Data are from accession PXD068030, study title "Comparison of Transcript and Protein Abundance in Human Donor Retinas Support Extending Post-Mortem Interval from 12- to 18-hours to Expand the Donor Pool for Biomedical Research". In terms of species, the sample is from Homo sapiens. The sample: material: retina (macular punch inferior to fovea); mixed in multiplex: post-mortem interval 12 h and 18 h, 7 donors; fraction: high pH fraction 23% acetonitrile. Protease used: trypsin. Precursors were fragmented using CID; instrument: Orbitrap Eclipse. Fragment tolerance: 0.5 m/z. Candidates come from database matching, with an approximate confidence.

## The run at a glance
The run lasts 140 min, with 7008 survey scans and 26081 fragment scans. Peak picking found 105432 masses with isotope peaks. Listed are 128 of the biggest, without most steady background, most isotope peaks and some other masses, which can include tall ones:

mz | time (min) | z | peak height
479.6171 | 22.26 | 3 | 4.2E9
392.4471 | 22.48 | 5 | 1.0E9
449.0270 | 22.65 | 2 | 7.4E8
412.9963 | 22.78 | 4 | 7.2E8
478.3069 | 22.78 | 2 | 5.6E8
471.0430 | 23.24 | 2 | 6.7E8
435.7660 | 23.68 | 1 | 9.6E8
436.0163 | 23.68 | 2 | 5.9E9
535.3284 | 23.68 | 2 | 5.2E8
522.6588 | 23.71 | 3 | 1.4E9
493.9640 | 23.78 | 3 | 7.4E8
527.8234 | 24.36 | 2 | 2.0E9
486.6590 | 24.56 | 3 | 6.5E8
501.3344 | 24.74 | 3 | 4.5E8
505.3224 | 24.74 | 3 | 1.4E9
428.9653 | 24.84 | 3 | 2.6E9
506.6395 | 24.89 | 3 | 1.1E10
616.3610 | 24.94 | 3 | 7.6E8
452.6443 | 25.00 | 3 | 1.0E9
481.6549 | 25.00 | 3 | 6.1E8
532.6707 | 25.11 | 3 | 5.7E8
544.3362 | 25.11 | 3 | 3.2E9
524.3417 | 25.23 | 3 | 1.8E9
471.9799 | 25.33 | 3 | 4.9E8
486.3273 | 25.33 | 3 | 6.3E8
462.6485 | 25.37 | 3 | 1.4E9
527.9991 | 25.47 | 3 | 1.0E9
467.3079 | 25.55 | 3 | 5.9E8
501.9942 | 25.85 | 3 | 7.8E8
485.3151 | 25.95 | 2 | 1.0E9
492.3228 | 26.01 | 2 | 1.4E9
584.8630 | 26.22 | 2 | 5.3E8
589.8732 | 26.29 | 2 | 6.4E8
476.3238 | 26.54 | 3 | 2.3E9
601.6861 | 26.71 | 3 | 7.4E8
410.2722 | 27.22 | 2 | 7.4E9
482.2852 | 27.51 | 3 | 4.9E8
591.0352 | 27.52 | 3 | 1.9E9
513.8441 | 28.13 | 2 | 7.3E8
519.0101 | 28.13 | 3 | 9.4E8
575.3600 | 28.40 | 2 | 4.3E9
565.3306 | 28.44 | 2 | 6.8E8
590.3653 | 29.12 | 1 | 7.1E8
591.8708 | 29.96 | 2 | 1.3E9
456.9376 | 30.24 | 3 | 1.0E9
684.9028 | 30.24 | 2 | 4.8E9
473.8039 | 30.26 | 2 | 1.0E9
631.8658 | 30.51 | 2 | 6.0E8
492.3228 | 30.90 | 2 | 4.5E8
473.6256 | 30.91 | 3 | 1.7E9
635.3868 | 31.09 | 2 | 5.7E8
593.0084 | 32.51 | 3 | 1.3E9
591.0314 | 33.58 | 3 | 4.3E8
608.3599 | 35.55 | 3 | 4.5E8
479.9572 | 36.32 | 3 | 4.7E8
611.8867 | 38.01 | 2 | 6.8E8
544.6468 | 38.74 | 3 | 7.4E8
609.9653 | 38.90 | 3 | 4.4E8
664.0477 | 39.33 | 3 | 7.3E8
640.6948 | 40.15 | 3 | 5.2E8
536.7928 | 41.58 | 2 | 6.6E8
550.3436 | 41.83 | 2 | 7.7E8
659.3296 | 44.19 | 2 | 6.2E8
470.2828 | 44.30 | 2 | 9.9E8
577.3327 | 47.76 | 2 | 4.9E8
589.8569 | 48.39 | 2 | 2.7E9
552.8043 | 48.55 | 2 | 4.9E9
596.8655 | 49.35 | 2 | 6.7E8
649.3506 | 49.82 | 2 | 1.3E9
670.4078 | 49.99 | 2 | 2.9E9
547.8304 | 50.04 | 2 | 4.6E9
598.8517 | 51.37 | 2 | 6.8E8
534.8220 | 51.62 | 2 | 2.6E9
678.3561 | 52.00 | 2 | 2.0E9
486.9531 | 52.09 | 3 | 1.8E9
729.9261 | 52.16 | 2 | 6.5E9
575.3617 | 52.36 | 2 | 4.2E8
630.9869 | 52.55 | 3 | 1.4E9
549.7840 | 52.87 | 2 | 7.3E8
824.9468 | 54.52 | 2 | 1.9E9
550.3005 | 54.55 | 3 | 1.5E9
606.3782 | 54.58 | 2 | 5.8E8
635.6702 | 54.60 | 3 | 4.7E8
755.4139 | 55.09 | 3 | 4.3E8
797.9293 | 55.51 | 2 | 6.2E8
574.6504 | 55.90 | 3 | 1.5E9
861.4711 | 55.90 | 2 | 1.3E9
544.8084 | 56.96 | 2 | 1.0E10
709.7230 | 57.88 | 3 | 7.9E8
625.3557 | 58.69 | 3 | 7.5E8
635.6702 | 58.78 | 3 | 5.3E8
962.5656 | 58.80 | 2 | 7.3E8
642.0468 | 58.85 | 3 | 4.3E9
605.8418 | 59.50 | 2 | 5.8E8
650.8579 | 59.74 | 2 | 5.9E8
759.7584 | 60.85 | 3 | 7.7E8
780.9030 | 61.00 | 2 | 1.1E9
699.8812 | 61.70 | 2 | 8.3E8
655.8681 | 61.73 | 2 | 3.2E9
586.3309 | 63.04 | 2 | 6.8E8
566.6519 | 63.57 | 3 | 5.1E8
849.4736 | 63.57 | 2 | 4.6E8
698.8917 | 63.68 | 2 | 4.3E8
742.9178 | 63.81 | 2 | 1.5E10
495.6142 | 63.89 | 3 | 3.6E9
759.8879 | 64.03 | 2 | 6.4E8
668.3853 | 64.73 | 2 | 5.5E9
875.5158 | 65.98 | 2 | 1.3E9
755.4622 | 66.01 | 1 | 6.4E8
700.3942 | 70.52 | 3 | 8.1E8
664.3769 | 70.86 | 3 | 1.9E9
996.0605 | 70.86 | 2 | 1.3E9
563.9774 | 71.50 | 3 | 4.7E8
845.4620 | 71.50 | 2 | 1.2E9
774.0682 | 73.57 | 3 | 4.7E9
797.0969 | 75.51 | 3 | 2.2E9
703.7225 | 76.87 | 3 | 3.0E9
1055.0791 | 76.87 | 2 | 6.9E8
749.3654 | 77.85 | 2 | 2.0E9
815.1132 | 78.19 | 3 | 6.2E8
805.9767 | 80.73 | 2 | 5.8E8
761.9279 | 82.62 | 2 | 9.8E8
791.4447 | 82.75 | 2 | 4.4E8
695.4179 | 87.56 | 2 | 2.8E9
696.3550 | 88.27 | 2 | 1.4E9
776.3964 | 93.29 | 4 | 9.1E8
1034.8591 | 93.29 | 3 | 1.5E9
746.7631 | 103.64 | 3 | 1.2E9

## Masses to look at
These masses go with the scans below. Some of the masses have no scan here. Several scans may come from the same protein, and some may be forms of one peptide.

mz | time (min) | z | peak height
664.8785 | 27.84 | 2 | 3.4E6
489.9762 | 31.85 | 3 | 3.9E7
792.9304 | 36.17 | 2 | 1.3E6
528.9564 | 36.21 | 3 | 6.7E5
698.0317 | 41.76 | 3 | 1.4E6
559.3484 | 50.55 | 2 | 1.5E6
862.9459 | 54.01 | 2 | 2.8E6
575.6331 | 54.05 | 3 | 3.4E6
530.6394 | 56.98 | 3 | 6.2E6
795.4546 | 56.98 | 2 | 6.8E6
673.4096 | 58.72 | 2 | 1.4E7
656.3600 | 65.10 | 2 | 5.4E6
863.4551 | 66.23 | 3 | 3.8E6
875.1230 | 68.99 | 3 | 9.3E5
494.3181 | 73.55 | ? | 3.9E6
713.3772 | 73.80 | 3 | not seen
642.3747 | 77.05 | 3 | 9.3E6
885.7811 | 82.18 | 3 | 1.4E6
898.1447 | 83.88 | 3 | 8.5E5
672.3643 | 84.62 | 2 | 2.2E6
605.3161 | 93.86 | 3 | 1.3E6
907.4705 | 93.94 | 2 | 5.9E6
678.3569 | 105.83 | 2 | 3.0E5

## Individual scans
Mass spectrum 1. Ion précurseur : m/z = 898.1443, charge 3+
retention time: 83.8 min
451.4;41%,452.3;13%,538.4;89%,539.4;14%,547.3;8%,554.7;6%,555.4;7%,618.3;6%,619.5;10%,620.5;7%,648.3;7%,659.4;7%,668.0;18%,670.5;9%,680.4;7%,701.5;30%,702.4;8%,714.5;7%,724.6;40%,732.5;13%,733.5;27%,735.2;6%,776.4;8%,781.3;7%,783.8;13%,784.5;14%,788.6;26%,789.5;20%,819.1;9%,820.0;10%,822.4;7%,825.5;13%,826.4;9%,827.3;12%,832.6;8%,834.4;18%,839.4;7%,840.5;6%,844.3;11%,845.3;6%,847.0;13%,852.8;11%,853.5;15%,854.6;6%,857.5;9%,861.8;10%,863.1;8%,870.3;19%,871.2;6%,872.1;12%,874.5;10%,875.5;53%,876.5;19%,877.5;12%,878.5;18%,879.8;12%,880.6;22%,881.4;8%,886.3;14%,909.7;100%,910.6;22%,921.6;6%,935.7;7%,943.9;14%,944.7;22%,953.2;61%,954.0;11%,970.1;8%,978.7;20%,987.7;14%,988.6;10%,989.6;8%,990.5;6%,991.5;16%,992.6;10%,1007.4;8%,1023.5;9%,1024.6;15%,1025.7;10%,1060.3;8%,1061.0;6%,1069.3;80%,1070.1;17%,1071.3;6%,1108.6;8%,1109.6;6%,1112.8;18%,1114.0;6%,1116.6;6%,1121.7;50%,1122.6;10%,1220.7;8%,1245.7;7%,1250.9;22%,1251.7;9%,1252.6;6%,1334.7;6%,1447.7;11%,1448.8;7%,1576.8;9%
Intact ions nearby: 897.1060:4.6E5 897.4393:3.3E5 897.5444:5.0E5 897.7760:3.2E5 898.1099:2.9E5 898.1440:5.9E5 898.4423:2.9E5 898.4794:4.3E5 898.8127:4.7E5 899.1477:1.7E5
Shortlist: {"[TMTpro]-ELTTEIDNNIEQISSYK[TMTpro]S": 0.99}
Ion assignments: 538.4 is y2; 701.5 is y3; 788.6 is y4; 875.5 is y5; 988.6 is y6; 1116.6 is y7; 1245.7 is y8; 547.3 is b2; 648.3 is b3; 878.5 is b5; 991.5 is b6; 1220.7 is b8; 1334.7 is b9; 668.0 is b9^2; 1447.7 is b10; 724.6 is b10^2; 1576.8 is b11; 909.7 is b13^2; 953.2 is b14^2; 857.5 is y5-H2O; 987.7 is b15-H2O^2; 1069.3 is b16-H2O^2; 539.4 is y2 13C; 702.4 is y3 13C; 876.5 is y5 13C; 989.6 is y6 13C; 992.6 is b6 13C; 1448.8 is b10 13C

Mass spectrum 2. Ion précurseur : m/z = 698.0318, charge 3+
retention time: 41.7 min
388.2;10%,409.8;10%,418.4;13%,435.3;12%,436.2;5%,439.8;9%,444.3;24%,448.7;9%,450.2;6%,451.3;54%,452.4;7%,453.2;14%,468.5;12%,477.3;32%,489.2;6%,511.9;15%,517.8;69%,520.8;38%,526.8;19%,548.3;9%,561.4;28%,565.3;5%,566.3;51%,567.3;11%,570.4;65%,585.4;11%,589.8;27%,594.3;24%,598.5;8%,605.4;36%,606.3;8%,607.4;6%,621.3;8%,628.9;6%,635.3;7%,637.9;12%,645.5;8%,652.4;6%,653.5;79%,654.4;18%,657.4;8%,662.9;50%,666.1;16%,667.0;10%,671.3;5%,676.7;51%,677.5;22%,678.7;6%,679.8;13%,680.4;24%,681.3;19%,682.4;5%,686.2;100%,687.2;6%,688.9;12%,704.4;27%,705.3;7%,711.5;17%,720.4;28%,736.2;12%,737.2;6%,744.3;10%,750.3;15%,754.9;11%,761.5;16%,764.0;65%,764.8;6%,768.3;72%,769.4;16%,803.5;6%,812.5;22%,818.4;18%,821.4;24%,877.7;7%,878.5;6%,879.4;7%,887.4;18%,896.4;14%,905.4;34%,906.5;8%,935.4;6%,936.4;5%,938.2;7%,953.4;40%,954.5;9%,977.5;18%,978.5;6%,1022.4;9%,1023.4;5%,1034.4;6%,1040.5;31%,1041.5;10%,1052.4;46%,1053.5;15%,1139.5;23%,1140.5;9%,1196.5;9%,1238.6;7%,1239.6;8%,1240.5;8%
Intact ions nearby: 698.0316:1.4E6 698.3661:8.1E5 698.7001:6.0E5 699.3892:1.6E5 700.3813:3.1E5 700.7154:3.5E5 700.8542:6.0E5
Shortlist: {"[TMTpro]-TAQVGGSFSGQDSDK[TMTpro]": 0.99}
Ion assignments: 451.3 is y1; 566.3 is y2; 653.5 is y3; 768.3 is y4; 896.4 is y5; 448.7 is y5^2; 953.4 is y6; 1040.5 is y7; 520.8 is y7^2; 594.3 is y8^2; 637.9 is y9^2; 744.3 is y12^2; 477.3 is b2; 605.4 is b3; 704.4 is b4; 761.5 is b5; 818.4 is b6; 905.4 is b7; 453.2 is b7^2; 1052.4 is b8; 526.8 is b8^2; 1139.5 is b9; 570.4 is b9^2; 1196.5 is b10; 662.9 is b11^2; 720.4 is b12^2; 764.0 is b13^2; 821.4 is b14^2; 548.3 is y2-H2O; 635.3 is y3-H2O; 878.5 is y5-H2O; 879.4 is y5-NH3; 935.4 is y6-H2O; 628.9 is y9-H2O^2; 887.4 is b7-H2O; 444.3 is b7-H2O^2; 517.8 is b8-H2O^2; 561.4 is b9-H2O^2; 589.8 is b10-H2O^2; 711.5 is b12-H2O^2; 754.9 is b13-H2O^2; 812.5 is b14-H2O^2; 452.4 is y1 13C; 567.3 is y2 13C; 606.3 is b3 13C; 654.4 is y3 13C; 705.3 is b4 13C; 769.4 is y4 13C; 906.5 is b7 13C; 954.5 is y6 13C; 1041.5 is y7 13C; 1053.5 is b8 13C; 1140.5 is b9 13C

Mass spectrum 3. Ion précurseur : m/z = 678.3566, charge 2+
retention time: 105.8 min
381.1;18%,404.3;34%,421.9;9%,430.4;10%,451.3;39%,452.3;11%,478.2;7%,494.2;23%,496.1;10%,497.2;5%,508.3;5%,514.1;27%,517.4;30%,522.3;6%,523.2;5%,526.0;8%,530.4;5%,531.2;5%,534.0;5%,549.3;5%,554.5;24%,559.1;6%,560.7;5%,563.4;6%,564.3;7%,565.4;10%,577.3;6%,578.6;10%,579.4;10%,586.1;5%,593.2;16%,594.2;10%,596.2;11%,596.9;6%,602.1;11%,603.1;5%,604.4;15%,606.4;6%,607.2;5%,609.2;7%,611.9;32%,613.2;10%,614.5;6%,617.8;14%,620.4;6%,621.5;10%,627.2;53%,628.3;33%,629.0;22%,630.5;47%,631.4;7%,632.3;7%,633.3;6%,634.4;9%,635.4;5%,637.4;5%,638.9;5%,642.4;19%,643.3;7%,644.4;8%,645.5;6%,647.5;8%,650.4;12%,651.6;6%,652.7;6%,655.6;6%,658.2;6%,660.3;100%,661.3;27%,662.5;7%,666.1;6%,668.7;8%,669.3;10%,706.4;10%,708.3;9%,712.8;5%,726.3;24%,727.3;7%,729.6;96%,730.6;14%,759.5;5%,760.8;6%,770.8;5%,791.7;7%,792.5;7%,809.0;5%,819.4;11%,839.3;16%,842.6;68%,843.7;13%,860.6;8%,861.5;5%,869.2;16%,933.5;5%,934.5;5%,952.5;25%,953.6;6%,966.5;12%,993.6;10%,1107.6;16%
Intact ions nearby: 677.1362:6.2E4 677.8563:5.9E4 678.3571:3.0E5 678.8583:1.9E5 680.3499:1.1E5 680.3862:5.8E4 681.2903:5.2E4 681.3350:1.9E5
Shortlist: {"[TMTpro]-VLLVLC[Trioxidation]GGDD": 0.90}
Ion assignments: 514.1 is y5; 627.2 is y6; 726.3 is y7; 839.3 is y8; 952.5 is y9; 404.3 is b1; 517.4 is b2; 630.5 is b3; 729.6 is b4; 842.6 is b5; 993.6 is b6; 1107.6 is b8; 609.2 is y6-H2O; 708.3 is y7-H2O; 669.3 is precursor-H2O^2; 631.4 is b3 13C; 727.3 is y7 13C; 730.6 is b4 13C; 843.7 is b5 13C; 953.6 is y9 13C

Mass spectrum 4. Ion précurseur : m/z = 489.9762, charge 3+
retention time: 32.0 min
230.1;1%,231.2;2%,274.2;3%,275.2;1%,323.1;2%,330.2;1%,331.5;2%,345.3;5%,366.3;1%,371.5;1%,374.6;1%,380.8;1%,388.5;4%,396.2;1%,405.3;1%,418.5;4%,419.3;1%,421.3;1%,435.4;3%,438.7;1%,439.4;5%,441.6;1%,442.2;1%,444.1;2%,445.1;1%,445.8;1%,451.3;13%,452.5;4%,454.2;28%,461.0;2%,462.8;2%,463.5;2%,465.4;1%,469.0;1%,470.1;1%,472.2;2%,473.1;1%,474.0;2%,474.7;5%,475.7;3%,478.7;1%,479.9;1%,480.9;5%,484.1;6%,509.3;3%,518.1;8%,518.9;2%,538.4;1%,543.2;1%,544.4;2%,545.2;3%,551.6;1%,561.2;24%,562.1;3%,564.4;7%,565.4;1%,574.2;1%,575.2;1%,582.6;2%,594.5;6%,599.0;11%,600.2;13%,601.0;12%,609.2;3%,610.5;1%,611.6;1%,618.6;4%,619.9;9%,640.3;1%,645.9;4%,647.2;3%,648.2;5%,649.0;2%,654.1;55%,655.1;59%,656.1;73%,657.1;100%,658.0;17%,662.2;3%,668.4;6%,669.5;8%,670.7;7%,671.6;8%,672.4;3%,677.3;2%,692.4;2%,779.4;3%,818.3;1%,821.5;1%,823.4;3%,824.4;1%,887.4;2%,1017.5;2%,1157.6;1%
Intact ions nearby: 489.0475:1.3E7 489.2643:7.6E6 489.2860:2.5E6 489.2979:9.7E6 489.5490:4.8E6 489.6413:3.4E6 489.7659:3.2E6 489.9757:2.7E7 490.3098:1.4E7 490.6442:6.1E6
Shortlist: none found

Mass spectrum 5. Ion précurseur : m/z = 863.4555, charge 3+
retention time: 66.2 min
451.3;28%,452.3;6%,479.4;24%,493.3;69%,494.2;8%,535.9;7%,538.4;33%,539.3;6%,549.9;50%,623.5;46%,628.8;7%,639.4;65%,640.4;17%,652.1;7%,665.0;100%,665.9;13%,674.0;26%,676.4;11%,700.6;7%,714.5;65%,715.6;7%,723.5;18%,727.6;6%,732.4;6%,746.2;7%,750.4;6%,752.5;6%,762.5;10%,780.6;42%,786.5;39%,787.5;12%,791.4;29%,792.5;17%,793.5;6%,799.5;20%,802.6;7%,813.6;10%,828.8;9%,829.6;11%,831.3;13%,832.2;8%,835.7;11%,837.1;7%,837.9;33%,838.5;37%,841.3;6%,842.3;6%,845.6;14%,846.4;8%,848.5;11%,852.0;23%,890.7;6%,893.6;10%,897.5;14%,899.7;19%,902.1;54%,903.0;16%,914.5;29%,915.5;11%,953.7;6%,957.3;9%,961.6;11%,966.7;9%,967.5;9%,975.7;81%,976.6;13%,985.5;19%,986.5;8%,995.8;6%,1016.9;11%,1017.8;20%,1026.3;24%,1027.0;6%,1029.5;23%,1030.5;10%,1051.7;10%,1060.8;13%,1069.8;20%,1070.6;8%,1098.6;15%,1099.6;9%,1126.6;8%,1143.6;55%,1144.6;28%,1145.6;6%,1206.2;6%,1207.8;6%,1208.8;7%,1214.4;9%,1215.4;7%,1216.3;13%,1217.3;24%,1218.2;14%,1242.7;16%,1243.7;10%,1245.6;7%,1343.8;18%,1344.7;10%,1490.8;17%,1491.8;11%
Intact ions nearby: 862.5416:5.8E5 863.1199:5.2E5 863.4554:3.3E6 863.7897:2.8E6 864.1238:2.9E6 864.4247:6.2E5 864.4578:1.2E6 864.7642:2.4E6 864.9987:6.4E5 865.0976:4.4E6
Shortlist: {"[TMTpro]-EIEN[Deamidated]GHIFTVNDQFTSK[TMTpro]": 0.98}
Ion assignments: 451.3 is y1; 538.4 is y2; 639.4 is y3; 786.5 is y4; 914.5 is y5; 1029.5 is y6; 1143.6 is y7; 1242.7 is y8; 1343.8 is y9; 1490.8 is y10; 746.2 is y10^2; 802.6 is y11^2; 899.7 is y13^2; 957.3 is y14^2; 676.4 is b3; 791.4 is b4; 848.5 is b5; 985.5 is b6; 493.3 is b6^2; 1098.6 is b7; 549.9 is b7^2; 1245.6 is b8; 623.5 is b8^2; 674.0 is b9^2; 723.5 is b10^2; 780.6 is b11^2; 837.9 is b12^2; 902.1 is b13^2; 975.7 is b14^2; 1026.3 is b15^2; 1069.8 is b16^2; 897.5 is y5-NH3; 1126.6 is y7-NH3; 967.5 is b6-H2O; 665.0 is b9-H2O^2; 714.5 is b10-H2O^2; 966.7 is b14-H2O^2; 452.3 is y1 13C; 539.3 is y2 13C; 640.4 is y3 13C; 787.5 is y4 13C; 792.5 is b4 13C; 915.5 is y5 13C; 986.5 is b6 13C; 1030.5 is y6 13C; 1099.6 is b7 13C; 1144.6 is y7 13C; 1243.7 is y8 13C; 1344.7 is y9 13C; 1491.8 is y10 13C

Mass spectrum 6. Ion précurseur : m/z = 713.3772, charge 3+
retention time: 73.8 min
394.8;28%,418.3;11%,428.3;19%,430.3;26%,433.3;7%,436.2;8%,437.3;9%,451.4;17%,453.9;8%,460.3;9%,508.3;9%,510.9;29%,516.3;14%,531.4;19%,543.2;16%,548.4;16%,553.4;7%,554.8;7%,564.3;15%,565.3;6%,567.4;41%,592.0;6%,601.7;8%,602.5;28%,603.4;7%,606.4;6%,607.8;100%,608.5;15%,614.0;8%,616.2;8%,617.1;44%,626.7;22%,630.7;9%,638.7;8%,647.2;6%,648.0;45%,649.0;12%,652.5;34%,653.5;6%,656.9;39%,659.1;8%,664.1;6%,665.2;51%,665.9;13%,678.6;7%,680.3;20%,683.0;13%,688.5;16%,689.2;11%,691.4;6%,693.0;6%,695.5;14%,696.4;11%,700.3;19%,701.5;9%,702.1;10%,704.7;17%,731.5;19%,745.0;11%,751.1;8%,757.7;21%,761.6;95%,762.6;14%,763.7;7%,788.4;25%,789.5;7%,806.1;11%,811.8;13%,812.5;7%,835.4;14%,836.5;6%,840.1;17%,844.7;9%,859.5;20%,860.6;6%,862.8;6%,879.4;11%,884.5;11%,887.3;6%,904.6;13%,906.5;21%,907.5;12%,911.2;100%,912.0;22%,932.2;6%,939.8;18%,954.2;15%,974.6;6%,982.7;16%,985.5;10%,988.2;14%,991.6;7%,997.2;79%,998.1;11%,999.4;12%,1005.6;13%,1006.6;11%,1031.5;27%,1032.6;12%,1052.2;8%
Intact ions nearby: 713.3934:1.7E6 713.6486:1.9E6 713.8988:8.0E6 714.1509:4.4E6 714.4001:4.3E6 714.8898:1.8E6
Shortlist: {"[TMTpro]-THSDQFLVAFK[Succinyl]EVGR": 0.90}
Ion assignments: 460.3 is y4; 835.4 is y6; 906.5 is y7; 453.9 is y7^2; 1005.6 is y8; 543.2 is b2; 510.9 is b6^2; 567.4 is b7^2; 617.1 is b8^2; 652.5 is b9^2; 840.1 is b11^2; 904.6 is b12^2; 954.2 is b13^2; 982.7 is b14^2; 836.5 is y6 13C; 907.5 is y7 13C

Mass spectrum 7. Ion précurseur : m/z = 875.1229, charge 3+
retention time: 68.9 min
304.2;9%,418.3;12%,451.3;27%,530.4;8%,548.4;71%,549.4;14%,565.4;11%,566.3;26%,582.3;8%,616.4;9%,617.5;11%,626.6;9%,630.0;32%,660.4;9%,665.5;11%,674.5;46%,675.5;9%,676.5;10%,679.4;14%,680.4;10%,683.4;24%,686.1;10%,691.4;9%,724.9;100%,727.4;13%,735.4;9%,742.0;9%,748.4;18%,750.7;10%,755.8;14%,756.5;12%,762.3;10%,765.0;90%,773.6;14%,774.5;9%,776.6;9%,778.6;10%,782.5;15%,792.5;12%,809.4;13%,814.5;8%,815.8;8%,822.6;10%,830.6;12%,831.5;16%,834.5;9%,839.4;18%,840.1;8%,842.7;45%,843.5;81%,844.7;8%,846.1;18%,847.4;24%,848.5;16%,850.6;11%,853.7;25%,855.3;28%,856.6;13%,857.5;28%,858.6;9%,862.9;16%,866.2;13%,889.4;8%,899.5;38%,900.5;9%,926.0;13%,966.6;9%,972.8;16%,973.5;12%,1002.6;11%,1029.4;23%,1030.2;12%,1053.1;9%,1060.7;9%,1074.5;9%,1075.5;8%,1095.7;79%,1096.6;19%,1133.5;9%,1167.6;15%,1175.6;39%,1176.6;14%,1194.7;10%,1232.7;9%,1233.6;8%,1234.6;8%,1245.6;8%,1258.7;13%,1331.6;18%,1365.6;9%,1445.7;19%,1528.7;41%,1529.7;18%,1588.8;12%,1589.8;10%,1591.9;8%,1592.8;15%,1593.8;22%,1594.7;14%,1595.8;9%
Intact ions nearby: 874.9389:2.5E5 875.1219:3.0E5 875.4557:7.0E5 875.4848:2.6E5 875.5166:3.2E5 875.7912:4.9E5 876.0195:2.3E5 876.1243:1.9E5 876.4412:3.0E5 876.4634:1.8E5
Shortlist: {"[TMTpro]-SDR[Deamidated]GSGQGDSLYPVGYLDK[TMTpro]": 0.95}
Ion assignments: 451.3 is y1; 566.3 is y2; 679.4 is y3; 899.5 is y5; 1095.7 is y7; 1258.7 is y8; 630.0 is y8^2; 815.8 is y12^2; 1365.6 is b11; 683.4 is b11^2; 1528.7 is b12; 765.0 is b12^2; 862.9 is b14^2; 1029.4 is b17^2; 847.4 is b6-H2O; 1234.6 is b10-H2O; 674.5 is b11-H2O^2; 548.4 is y7^2 or y2-H2O; 848.5 is b6-H2O 13C; 900.5 is y5 13C; 1096.6 is y7 13C; 1529.7 is b12 13C

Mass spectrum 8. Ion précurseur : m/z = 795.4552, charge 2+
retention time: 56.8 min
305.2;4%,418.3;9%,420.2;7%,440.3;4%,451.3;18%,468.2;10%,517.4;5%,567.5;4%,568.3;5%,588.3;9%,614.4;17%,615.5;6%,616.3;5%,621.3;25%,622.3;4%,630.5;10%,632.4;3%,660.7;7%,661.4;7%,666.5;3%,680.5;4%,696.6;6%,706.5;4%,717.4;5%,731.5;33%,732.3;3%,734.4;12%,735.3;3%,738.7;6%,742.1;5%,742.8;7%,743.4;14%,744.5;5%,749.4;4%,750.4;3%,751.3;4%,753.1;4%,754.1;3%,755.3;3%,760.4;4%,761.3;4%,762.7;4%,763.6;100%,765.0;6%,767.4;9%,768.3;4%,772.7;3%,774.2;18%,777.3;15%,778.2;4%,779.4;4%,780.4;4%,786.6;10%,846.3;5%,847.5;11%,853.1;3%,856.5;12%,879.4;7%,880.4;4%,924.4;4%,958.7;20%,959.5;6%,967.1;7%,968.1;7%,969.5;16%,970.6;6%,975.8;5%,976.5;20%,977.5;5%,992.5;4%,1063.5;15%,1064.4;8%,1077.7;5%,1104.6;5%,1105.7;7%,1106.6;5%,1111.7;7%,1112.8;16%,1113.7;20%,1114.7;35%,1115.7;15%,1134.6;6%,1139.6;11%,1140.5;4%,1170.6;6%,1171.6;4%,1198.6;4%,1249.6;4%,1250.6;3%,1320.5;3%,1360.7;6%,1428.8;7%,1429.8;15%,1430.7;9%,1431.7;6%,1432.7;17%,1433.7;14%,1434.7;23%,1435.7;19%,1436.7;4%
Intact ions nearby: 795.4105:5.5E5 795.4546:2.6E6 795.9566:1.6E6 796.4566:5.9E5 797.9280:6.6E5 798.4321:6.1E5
Shortlist: {"[TMTpro]-SNDILEYK[TMTpro]": 0.99}
Ion assignments: 451.3 is y1; 614.4 is y2; 743.4 is y3; 856.5 is y4; 969.5 is y5; 1198.6 is y7; 621.3 is b3; 734.4 is b4; 847.5 is b5; 976.5 is b6; 1139.6 is b7; 717.4 is b4-NH3; 786.6 is precursor-H2O^2; 615.5 is y2 13C; 622.3 is b3 13C; 735.3 is b4 13C; 744.5 is y3 13C; 970.6 is y5 13C; 977.5 is b6 13C; 1140.5 is b7 13C

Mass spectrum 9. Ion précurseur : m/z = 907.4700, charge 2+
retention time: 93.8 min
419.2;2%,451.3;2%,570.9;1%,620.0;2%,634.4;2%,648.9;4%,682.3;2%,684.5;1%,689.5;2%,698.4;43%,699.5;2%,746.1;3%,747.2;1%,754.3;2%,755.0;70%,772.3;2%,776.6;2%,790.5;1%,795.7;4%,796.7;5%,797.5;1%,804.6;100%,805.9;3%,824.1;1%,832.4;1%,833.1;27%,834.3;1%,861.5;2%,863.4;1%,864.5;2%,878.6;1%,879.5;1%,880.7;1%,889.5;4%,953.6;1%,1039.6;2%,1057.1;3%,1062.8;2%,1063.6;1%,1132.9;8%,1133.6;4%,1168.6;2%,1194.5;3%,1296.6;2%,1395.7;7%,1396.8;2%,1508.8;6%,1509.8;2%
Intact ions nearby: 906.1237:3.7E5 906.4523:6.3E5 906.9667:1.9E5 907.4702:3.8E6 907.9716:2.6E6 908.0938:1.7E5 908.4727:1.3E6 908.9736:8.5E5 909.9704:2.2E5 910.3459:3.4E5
Shortlist: {"[TMTpro]-SELSGNFEQVIVGM": 0.90}
Ion assignments: 419.2 is y4; 1039.6 is b7; 1168.6 is b8; 1296.6 is b9; 1395.7 is b10; 1508.8 is b11; 833.1 is b13^2; 1396.8 is b10 13C; 1509.8 is b11 13C

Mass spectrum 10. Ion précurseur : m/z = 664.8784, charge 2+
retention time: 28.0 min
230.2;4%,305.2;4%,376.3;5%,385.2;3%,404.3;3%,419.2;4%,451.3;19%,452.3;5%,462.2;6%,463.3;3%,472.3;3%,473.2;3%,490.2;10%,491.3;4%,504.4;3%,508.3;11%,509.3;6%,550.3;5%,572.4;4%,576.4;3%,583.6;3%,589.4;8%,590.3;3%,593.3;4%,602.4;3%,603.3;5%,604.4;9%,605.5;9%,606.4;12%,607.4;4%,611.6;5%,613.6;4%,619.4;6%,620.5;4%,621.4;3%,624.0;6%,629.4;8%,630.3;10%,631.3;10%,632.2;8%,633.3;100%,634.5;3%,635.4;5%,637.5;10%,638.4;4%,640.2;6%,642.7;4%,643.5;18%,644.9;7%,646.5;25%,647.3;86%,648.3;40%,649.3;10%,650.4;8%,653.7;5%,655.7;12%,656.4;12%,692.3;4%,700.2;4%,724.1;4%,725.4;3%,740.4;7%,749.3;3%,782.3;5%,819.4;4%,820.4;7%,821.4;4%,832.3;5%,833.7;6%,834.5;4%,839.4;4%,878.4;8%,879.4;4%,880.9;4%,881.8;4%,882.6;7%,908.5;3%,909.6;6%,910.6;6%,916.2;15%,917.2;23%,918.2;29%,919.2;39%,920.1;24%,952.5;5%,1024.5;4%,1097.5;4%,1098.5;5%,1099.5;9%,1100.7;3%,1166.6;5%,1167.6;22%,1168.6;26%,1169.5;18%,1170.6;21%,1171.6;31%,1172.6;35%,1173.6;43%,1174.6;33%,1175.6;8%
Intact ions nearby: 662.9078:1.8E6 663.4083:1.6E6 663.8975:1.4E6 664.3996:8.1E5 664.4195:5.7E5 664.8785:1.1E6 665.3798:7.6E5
Shortlist: {"[TMTpro]-GGAVC[Carbamidomethyl]EK[TMTpro]": 0.90}
Ion assignments: 451.3 is y1; 740.4 is y3; 839.4 is y4; 419.2 is b2; 490.2 is b3; 589.4 is b4; 749.3 is b5; 878.4 is b6; 472.3 is b3-H2O; 462.2 is a3; 655.7 is precursor-H2O^2; 452.3 is y1 13C; 491.3 is b3 13C; 590.3 is b4 13C; 879.4 is b6 13C

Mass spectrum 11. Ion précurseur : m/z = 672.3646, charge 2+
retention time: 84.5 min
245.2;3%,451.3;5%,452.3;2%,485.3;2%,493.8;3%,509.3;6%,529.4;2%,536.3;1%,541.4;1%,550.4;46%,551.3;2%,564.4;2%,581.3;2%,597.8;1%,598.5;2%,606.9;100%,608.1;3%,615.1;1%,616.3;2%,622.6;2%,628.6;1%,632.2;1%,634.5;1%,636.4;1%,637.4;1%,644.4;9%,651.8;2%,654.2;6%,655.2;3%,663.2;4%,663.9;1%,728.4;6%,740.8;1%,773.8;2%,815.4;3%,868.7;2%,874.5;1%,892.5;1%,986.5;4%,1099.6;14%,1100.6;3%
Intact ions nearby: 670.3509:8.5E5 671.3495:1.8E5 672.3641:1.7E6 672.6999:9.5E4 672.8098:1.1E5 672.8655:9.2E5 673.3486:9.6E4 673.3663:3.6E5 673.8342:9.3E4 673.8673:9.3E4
Shortlist: {"[TMTpro]-M[Oxidation]EFSGGGLLL": 0.90}
Ion assignments: 245.2 is y2; 529.4 is y6; 728.4 is b3; 815.4 is b4; 986.5 is b7; 1099.6 is b8; 598.5 is y7-H2O; 1100.6 is b8 13C

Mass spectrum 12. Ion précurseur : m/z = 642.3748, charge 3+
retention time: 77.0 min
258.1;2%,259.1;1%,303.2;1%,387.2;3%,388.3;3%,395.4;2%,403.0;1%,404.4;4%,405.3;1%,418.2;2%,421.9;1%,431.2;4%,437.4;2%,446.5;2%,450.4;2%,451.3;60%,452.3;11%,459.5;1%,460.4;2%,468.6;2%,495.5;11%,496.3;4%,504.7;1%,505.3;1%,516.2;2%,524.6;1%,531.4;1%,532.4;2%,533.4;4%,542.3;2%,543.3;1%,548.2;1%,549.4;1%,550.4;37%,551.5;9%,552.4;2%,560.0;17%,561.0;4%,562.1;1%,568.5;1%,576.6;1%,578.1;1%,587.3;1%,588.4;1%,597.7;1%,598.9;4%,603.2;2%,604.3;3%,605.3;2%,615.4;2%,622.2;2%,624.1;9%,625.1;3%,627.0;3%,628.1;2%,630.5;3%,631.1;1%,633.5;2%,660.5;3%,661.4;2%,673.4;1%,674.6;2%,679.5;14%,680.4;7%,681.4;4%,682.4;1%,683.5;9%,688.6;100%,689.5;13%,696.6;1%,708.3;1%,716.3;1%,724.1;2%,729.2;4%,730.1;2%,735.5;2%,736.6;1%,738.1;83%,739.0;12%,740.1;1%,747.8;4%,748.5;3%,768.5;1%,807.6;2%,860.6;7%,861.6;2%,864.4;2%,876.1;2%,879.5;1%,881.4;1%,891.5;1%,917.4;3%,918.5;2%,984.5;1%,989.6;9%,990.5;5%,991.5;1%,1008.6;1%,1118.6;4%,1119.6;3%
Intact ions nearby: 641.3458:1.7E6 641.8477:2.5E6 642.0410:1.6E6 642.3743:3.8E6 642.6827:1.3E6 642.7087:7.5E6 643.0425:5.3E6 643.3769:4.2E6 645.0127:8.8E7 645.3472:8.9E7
Shortlist: {"[TMTpro]-LLESLEEQEVK[TMTpro]": 0.99}
Ion assignments: 451.3 is y1; 550.4 is y2; 679.5 is y3; 807.6 is y4; 404.4 is y4^2; 633.5 is y8^2; 660.5 is b3; 860.6 is b5; 989.6 is b6; 495.5 is b6^2; 1118.6 is b7; 560.0 is b7^2; 624.1 is b8^2; 688.6 is b9^2; 738.1 is b10^2; 532.4 is y2-H2O; 452.3 is y1 13C; 551.5 is y2 13C; 680.4 is y3 13C; 861.6 is b5 13C; 990.5 is b6 13C; 1119.6 is b7 13C

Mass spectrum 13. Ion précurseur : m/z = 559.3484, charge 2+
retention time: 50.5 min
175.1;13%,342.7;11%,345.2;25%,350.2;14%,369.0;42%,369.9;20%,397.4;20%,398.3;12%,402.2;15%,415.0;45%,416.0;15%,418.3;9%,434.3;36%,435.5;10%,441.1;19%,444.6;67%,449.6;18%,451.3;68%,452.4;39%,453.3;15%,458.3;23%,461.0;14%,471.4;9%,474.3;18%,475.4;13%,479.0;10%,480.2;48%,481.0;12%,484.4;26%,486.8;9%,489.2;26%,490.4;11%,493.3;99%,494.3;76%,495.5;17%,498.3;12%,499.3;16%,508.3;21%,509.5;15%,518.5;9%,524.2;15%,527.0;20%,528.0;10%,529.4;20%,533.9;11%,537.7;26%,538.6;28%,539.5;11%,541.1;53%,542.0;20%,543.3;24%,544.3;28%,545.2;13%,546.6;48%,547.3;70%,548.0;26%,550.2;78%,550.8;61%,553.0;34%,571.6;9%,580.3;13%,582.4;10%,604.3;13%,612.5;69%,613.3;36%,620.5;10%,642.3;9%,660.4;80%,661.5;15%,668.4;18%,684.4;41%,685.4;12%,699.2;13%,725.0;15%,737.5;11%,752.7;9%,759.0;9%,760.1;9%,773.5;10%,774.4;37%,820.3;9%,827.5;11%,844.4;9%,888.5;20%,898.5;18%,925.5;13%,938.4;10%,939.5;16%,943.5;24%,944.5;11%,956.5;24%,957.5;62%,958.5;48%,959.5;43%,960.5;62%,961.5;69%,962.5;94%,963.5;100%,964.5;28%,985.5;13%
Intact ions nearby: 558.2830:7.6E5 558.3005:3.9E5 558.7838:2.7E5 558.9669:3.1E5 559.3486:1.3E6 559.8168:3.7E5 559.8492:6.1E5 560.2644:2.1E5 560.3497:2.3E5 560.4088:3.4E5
Shortlist: {"[TMTpro]-ELLPSVR": 0.90}
Ion assignments: 175.1 is y1; 458.3 is y4; 684.4 is y6; 434.3 is b1; 547.3 is b2; 660.4 is b3; 844.4 is b5; 943.5 is b6; 529.4 is b2-H2O; 642.3 is b3-H2O; 925.5 is b6-H2O; 550.2 is precursor-H2O^2; 435.5 is b1 13C; 661.5 is b3 13C; 685.4 is y6 13C; 944.5 is b6 13C

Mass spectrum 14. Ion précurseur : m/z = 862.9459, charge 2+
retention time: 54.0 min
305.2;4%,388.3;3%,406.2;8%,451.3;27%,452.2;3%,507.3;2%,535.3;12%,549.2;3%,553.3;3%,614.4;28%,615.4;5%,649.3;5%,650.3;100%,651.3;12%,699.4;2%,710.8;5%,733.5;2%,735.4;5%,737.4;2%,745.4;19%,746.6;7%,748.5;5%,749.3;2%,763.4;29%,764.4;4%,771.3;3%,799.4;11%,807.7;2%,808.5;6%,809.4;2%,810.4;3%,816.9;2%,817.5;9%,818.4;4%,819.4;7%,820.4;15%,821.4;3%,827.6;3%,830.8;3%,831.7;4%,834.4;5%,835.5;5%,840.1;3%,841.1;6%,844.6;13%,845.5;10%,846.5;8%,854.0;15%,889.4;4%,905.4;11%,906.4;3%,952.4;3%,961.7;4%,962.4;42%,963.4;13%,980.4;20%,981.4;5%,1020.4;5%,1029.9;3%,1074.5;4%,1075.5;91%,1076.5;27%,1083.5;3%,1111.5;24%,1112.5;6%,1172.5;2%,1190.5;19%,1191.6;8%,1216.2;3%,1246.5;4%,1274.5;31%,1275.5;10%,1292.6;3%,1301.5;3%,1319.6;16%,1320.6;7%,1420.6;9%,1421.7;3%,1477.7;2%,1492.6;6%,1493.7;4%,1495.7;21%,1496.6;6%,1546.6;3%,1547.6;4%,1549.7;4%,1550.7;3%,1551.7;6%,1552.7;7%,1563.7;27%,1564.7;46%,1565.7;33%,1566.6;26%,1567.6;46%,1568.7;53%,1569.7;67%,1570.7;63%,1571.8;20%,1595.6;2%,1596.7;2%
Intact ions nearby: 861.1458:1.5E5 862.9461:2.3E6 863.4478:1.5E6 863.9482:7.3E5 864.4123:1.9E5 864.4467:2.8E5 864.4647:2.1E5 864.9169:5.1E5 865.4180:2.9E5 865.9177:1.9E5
Shortlist: {"[TMTpro]-TEDLGC[Carbamidomethyl]MYK[TMTpro]": 0.99}
Ion assignments: 451.3 is y1; 614.4 is y2; 745.4 is y3; 905.4 is y4; 962.4 is y5; 1075.5 is y6; 1190.5 is y7; 1319.6 is y8; 406.2 is b1; 535.3 is b2; 650.3 is b3; 763.4 is b4; 820.4 is b5; 980.4 is b6; 1111.5 is b7; 1274.5 is b8; 1172.5 is y7-H2O; 507.3 is a2; 735.4 is a4; 1083.5 is a7; 1246.5 is a8; 854.0 is precursor-H2O^2; 452.2 is y1 13C; 615.4 is y2 13C; 651.3 is b3 13C; 746.6 is y3 13C; 764.4 is b4 13C; 821.4 is b5 13C; 906.4 is y4 13C; 963.4 is y5 13C; 981.4 is b6 13C; 1076.5 is y6 13C; 1112.5 is b7 13C; 1191.6 is y7 13C; 1275.5 is b8 13C; 1320.6 is y8 13C

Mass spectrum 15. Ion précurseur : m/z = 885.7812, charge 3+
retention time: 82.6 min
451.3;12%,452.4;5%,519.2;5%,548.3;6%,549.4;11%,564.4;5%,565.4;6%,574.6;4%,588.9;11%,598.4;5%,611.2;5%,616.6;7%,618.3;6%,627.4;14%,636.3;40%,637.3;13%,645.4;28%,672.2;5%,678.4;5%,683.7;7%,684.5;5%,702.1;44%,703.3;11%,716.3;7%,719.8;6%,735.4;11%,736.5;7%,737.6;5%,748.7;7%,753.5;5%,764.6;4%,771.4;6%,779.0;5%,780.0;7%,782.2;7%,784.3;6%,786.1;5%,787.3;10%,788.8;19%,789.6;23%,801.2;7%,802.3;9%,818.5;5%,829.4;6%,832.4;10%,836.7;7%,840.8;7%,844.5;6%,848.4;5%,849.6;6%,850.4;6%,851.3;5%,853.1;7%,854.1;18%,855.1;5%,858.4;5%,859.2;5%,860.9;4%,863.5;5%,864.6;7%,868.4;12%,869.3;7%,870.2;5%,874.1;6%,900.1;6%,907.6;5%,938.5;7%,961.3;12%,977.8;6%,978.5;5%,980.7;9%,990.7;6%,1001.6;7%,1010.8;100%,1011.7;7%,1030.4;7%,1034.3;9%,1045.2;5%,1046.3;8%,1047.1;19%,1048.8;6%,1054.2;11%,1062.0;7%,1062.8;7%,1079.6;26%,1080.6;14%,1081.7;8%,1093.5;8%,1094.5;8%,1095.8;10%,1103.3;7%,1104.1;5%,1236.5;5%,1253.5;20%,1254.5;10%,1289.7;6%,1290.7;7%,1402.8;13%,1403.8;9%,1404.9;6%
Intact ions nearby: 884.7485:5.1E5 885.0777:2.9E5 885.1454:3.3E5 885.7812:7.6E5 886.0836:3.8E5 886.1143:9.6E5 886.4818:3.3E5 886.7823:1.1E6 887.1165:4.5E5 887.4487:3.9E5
Shortlist: {"[TMTpro]-VVISGFGDPLIC[Carbamidomethyl]DN[Deamidated]QVSTGDTR": 0.85, "[TMTpro]-VVISGFGDPLIC[Carbamidomethyl]DNQ[Deamidated]VSTGDTR": 0.15}
The site of the modification is ambiguous.
Ion assignments for the leading candidate: 549.4 is y5; 636.3 is y6; 735.4 is y7; 1093.5 is y10; 1253.5 is y11; 627.4 is y11^2; 788.8 is y14^2; 616.6 is b3; 907.6 is b6; 1079.6 is b8; 588.9 is b9^2; 1289.7 is b10; 645.4 is b10^2; 1402.8 is b11; 702.1 is b11^2; 961.3 is b15^2; 1010.8 is b16^2; 1054.2 is b17^2; 1095.8 is b18-H2O^2; 637.3 is y6 13C; 736.5 is y7 13C; 1080.6 is b8 13C; 1254.5 is y11 13C; 1403.8 is b11 13C

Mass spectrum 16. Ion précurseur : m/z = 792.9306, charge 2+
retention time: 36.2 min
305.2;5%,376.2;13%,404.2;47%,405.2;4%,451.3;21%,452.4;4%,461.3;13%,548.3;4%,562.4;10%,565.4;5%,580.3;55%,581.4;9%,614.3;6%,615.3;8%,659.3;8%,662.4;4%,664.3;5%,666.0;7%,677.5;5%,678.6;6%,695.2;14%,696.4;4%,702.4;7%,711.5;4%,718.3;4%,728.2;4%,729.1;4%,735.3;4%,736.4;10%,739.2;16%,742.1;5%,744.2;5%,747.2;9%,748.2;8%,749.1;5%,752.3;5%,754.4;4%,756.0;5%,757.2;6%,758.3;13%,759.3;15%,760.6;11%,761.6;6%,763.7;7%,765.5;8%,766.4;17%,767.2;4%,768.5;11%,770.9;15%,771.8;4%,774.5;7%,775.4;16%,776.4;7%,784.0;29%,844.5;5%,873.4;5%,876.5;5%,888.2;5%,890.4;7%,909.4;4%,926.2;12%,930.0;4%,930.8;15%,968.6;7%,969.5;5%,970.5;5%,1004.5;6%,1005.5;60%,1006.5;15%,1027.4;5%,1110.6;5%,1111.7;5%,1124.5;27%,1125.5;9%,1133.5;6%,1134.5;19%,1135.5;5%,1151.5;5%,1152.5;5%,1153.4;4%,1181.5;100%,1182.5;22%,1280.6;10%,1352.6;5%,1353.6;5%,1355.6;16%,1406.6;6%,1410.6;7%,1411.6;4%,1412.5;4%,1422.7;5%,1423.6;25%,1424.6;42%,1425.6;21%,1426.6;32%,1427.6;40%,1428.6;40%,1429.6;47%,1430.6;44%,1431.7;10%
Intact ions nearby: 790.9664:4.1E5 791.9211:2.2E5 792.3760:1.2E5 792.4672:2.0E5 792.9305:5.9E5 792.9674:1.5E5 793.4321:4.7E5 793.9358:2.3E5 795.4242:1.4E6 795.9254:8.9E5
Shortlist: {"[TMTpro]-VGPTC[Carbamidomethyl]ADEK[TMTpro]": 0.99}
Ion assignments: 451.3 is y1; 580.3 is y2; 695.2 is y3; 766.4 is y4; 1027.4 is y6; 1124.5 is y7; 1181.5 is y8; 404.2 is b1; 461.3 is b2; 659.3 is b4; 890.4 is b6; 1005.5 is b7; 1134.5 is b8; 562.4 is y2-H2O; 909.4 is y5-NH3; 376.2 is a1; 784.0 is precursor-H2O^2; 405.2 is b1 13C; 452.4 is y1 13C; 581.4 is y2 13C; 696.4 is y3 13C; 767.2 is y4 13C; 1006.5 is b7 13C; 1125.5 is y7 13C; 1135.5 is b8 13C; 1182.5 is y8 13C

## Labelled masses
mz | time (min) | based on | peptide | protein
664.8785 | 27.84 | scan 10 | [TMTpro]-GGAVC[Carbamidomethyl]EK[TMTpro] | AGRN
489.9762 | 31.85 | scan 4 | no label | -
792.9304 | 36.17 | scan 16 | [TMTpro]-VGPTC[Carbamidomethyl]ADEK[TMTpro] | AGRN
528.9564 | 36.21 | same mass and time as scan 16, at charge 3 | [TMTpro]-VGPTC[Carbamidomethyl]ADEK[TMTpro] | AGRN
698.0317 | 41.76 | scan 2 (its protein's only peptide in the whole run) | [TMTpro]-TAQVGGSFSGQDSDK[TMTpro] | ITPR2 (rests on one peptide)
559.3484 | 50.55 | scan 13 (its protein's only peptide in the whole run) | [TMTpro]-ELLPSVR | AIFM2 (rests on one peptide)
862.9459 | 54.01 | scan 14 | [TMTpro]-TEDLGC[Carbamidomethyl]MYK[TMTpro] | CUL3
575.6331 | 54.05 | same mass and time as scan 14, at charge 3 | [TMTpro]-TEDLGC[Carbamidomethyl]MYK[TMTpro] | CUL3
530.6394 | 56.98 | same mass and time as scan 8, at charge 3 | [TMTpro]-SNDILEYK[TMTpro] | CEP41
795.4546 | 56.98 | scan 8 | [TMTpro]-SNDILEYK[TMTpro] | CEP41
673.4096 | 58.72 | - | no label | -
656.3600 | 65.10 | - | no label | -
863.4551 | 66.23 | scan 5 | [TMTpro]-EIEN[Deamidated]GHIFTVNDQFTSK[TMTpro] | CUL3
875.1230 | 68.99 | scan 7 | [TMTpro]-SDR[Deamidated]GSGQGDSLYPVGYLDK[TMTpro] | EMC4
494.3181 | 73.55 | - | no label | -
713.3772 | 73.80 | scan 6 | [TMTpro]-THSDQFLVAFK[Succinyl]EVGR | ATP5F1C
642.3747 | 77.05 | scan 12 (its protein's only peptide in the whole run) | [TMTpro]-LLESLEEQEVK[TMTpro] | ANKRD46 (rests on one peptide)
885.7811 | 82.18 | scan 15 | [TMTpro]-VVISGFGDPLIC[Carbamidomethyl]DN[Deamidated]QVSTGDTR (site uncertain) | AGRN
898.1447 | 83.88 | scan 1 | [TMTpro]-ELTTEIDNNIEQISSYK[TMTpro]S | KRT10 (or a close relative), a contaminant
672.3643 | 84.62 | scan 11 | [TMTpro]-M[Oxidation]EFSGGGLLL | EMC4
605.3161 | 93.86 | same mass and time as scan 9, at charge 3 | [TMTpro]-SELSGNFEQVIVGM | ANXA4
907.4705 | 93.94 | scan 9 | [TMTpro]-SELSGNFEQVIVGM | ANXA4
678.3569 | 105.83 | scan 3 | [TMTpro]-VLLVLC[Trioxidation]GGDD | ANXA4

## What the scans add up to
- Scans 3 and 9: 2 peptides of Annexin A4 (ANXA4, P09525). These scans cover residues 70-83 and 310-319 of its 319 residues.
- Scans 5 and 14: 2 peptides of Cullin-3 (CUL3, Q13618). These scans cover residues 293-301 and 652-668 of its 768 residues.
- Scans 7 and 11: 2 peptides of ER membrane protein complex subunit 4 (EMC4, Q5J8M3). These scans cover residues 32-50 and 174-183 of its 183 residues.
- Scans 10, 15 and 16: 3 peptides of Agrin (AGRN, O00468). These scans cover residues 92-113, 1362-1368 and 1581-1589 of its 2068 residues.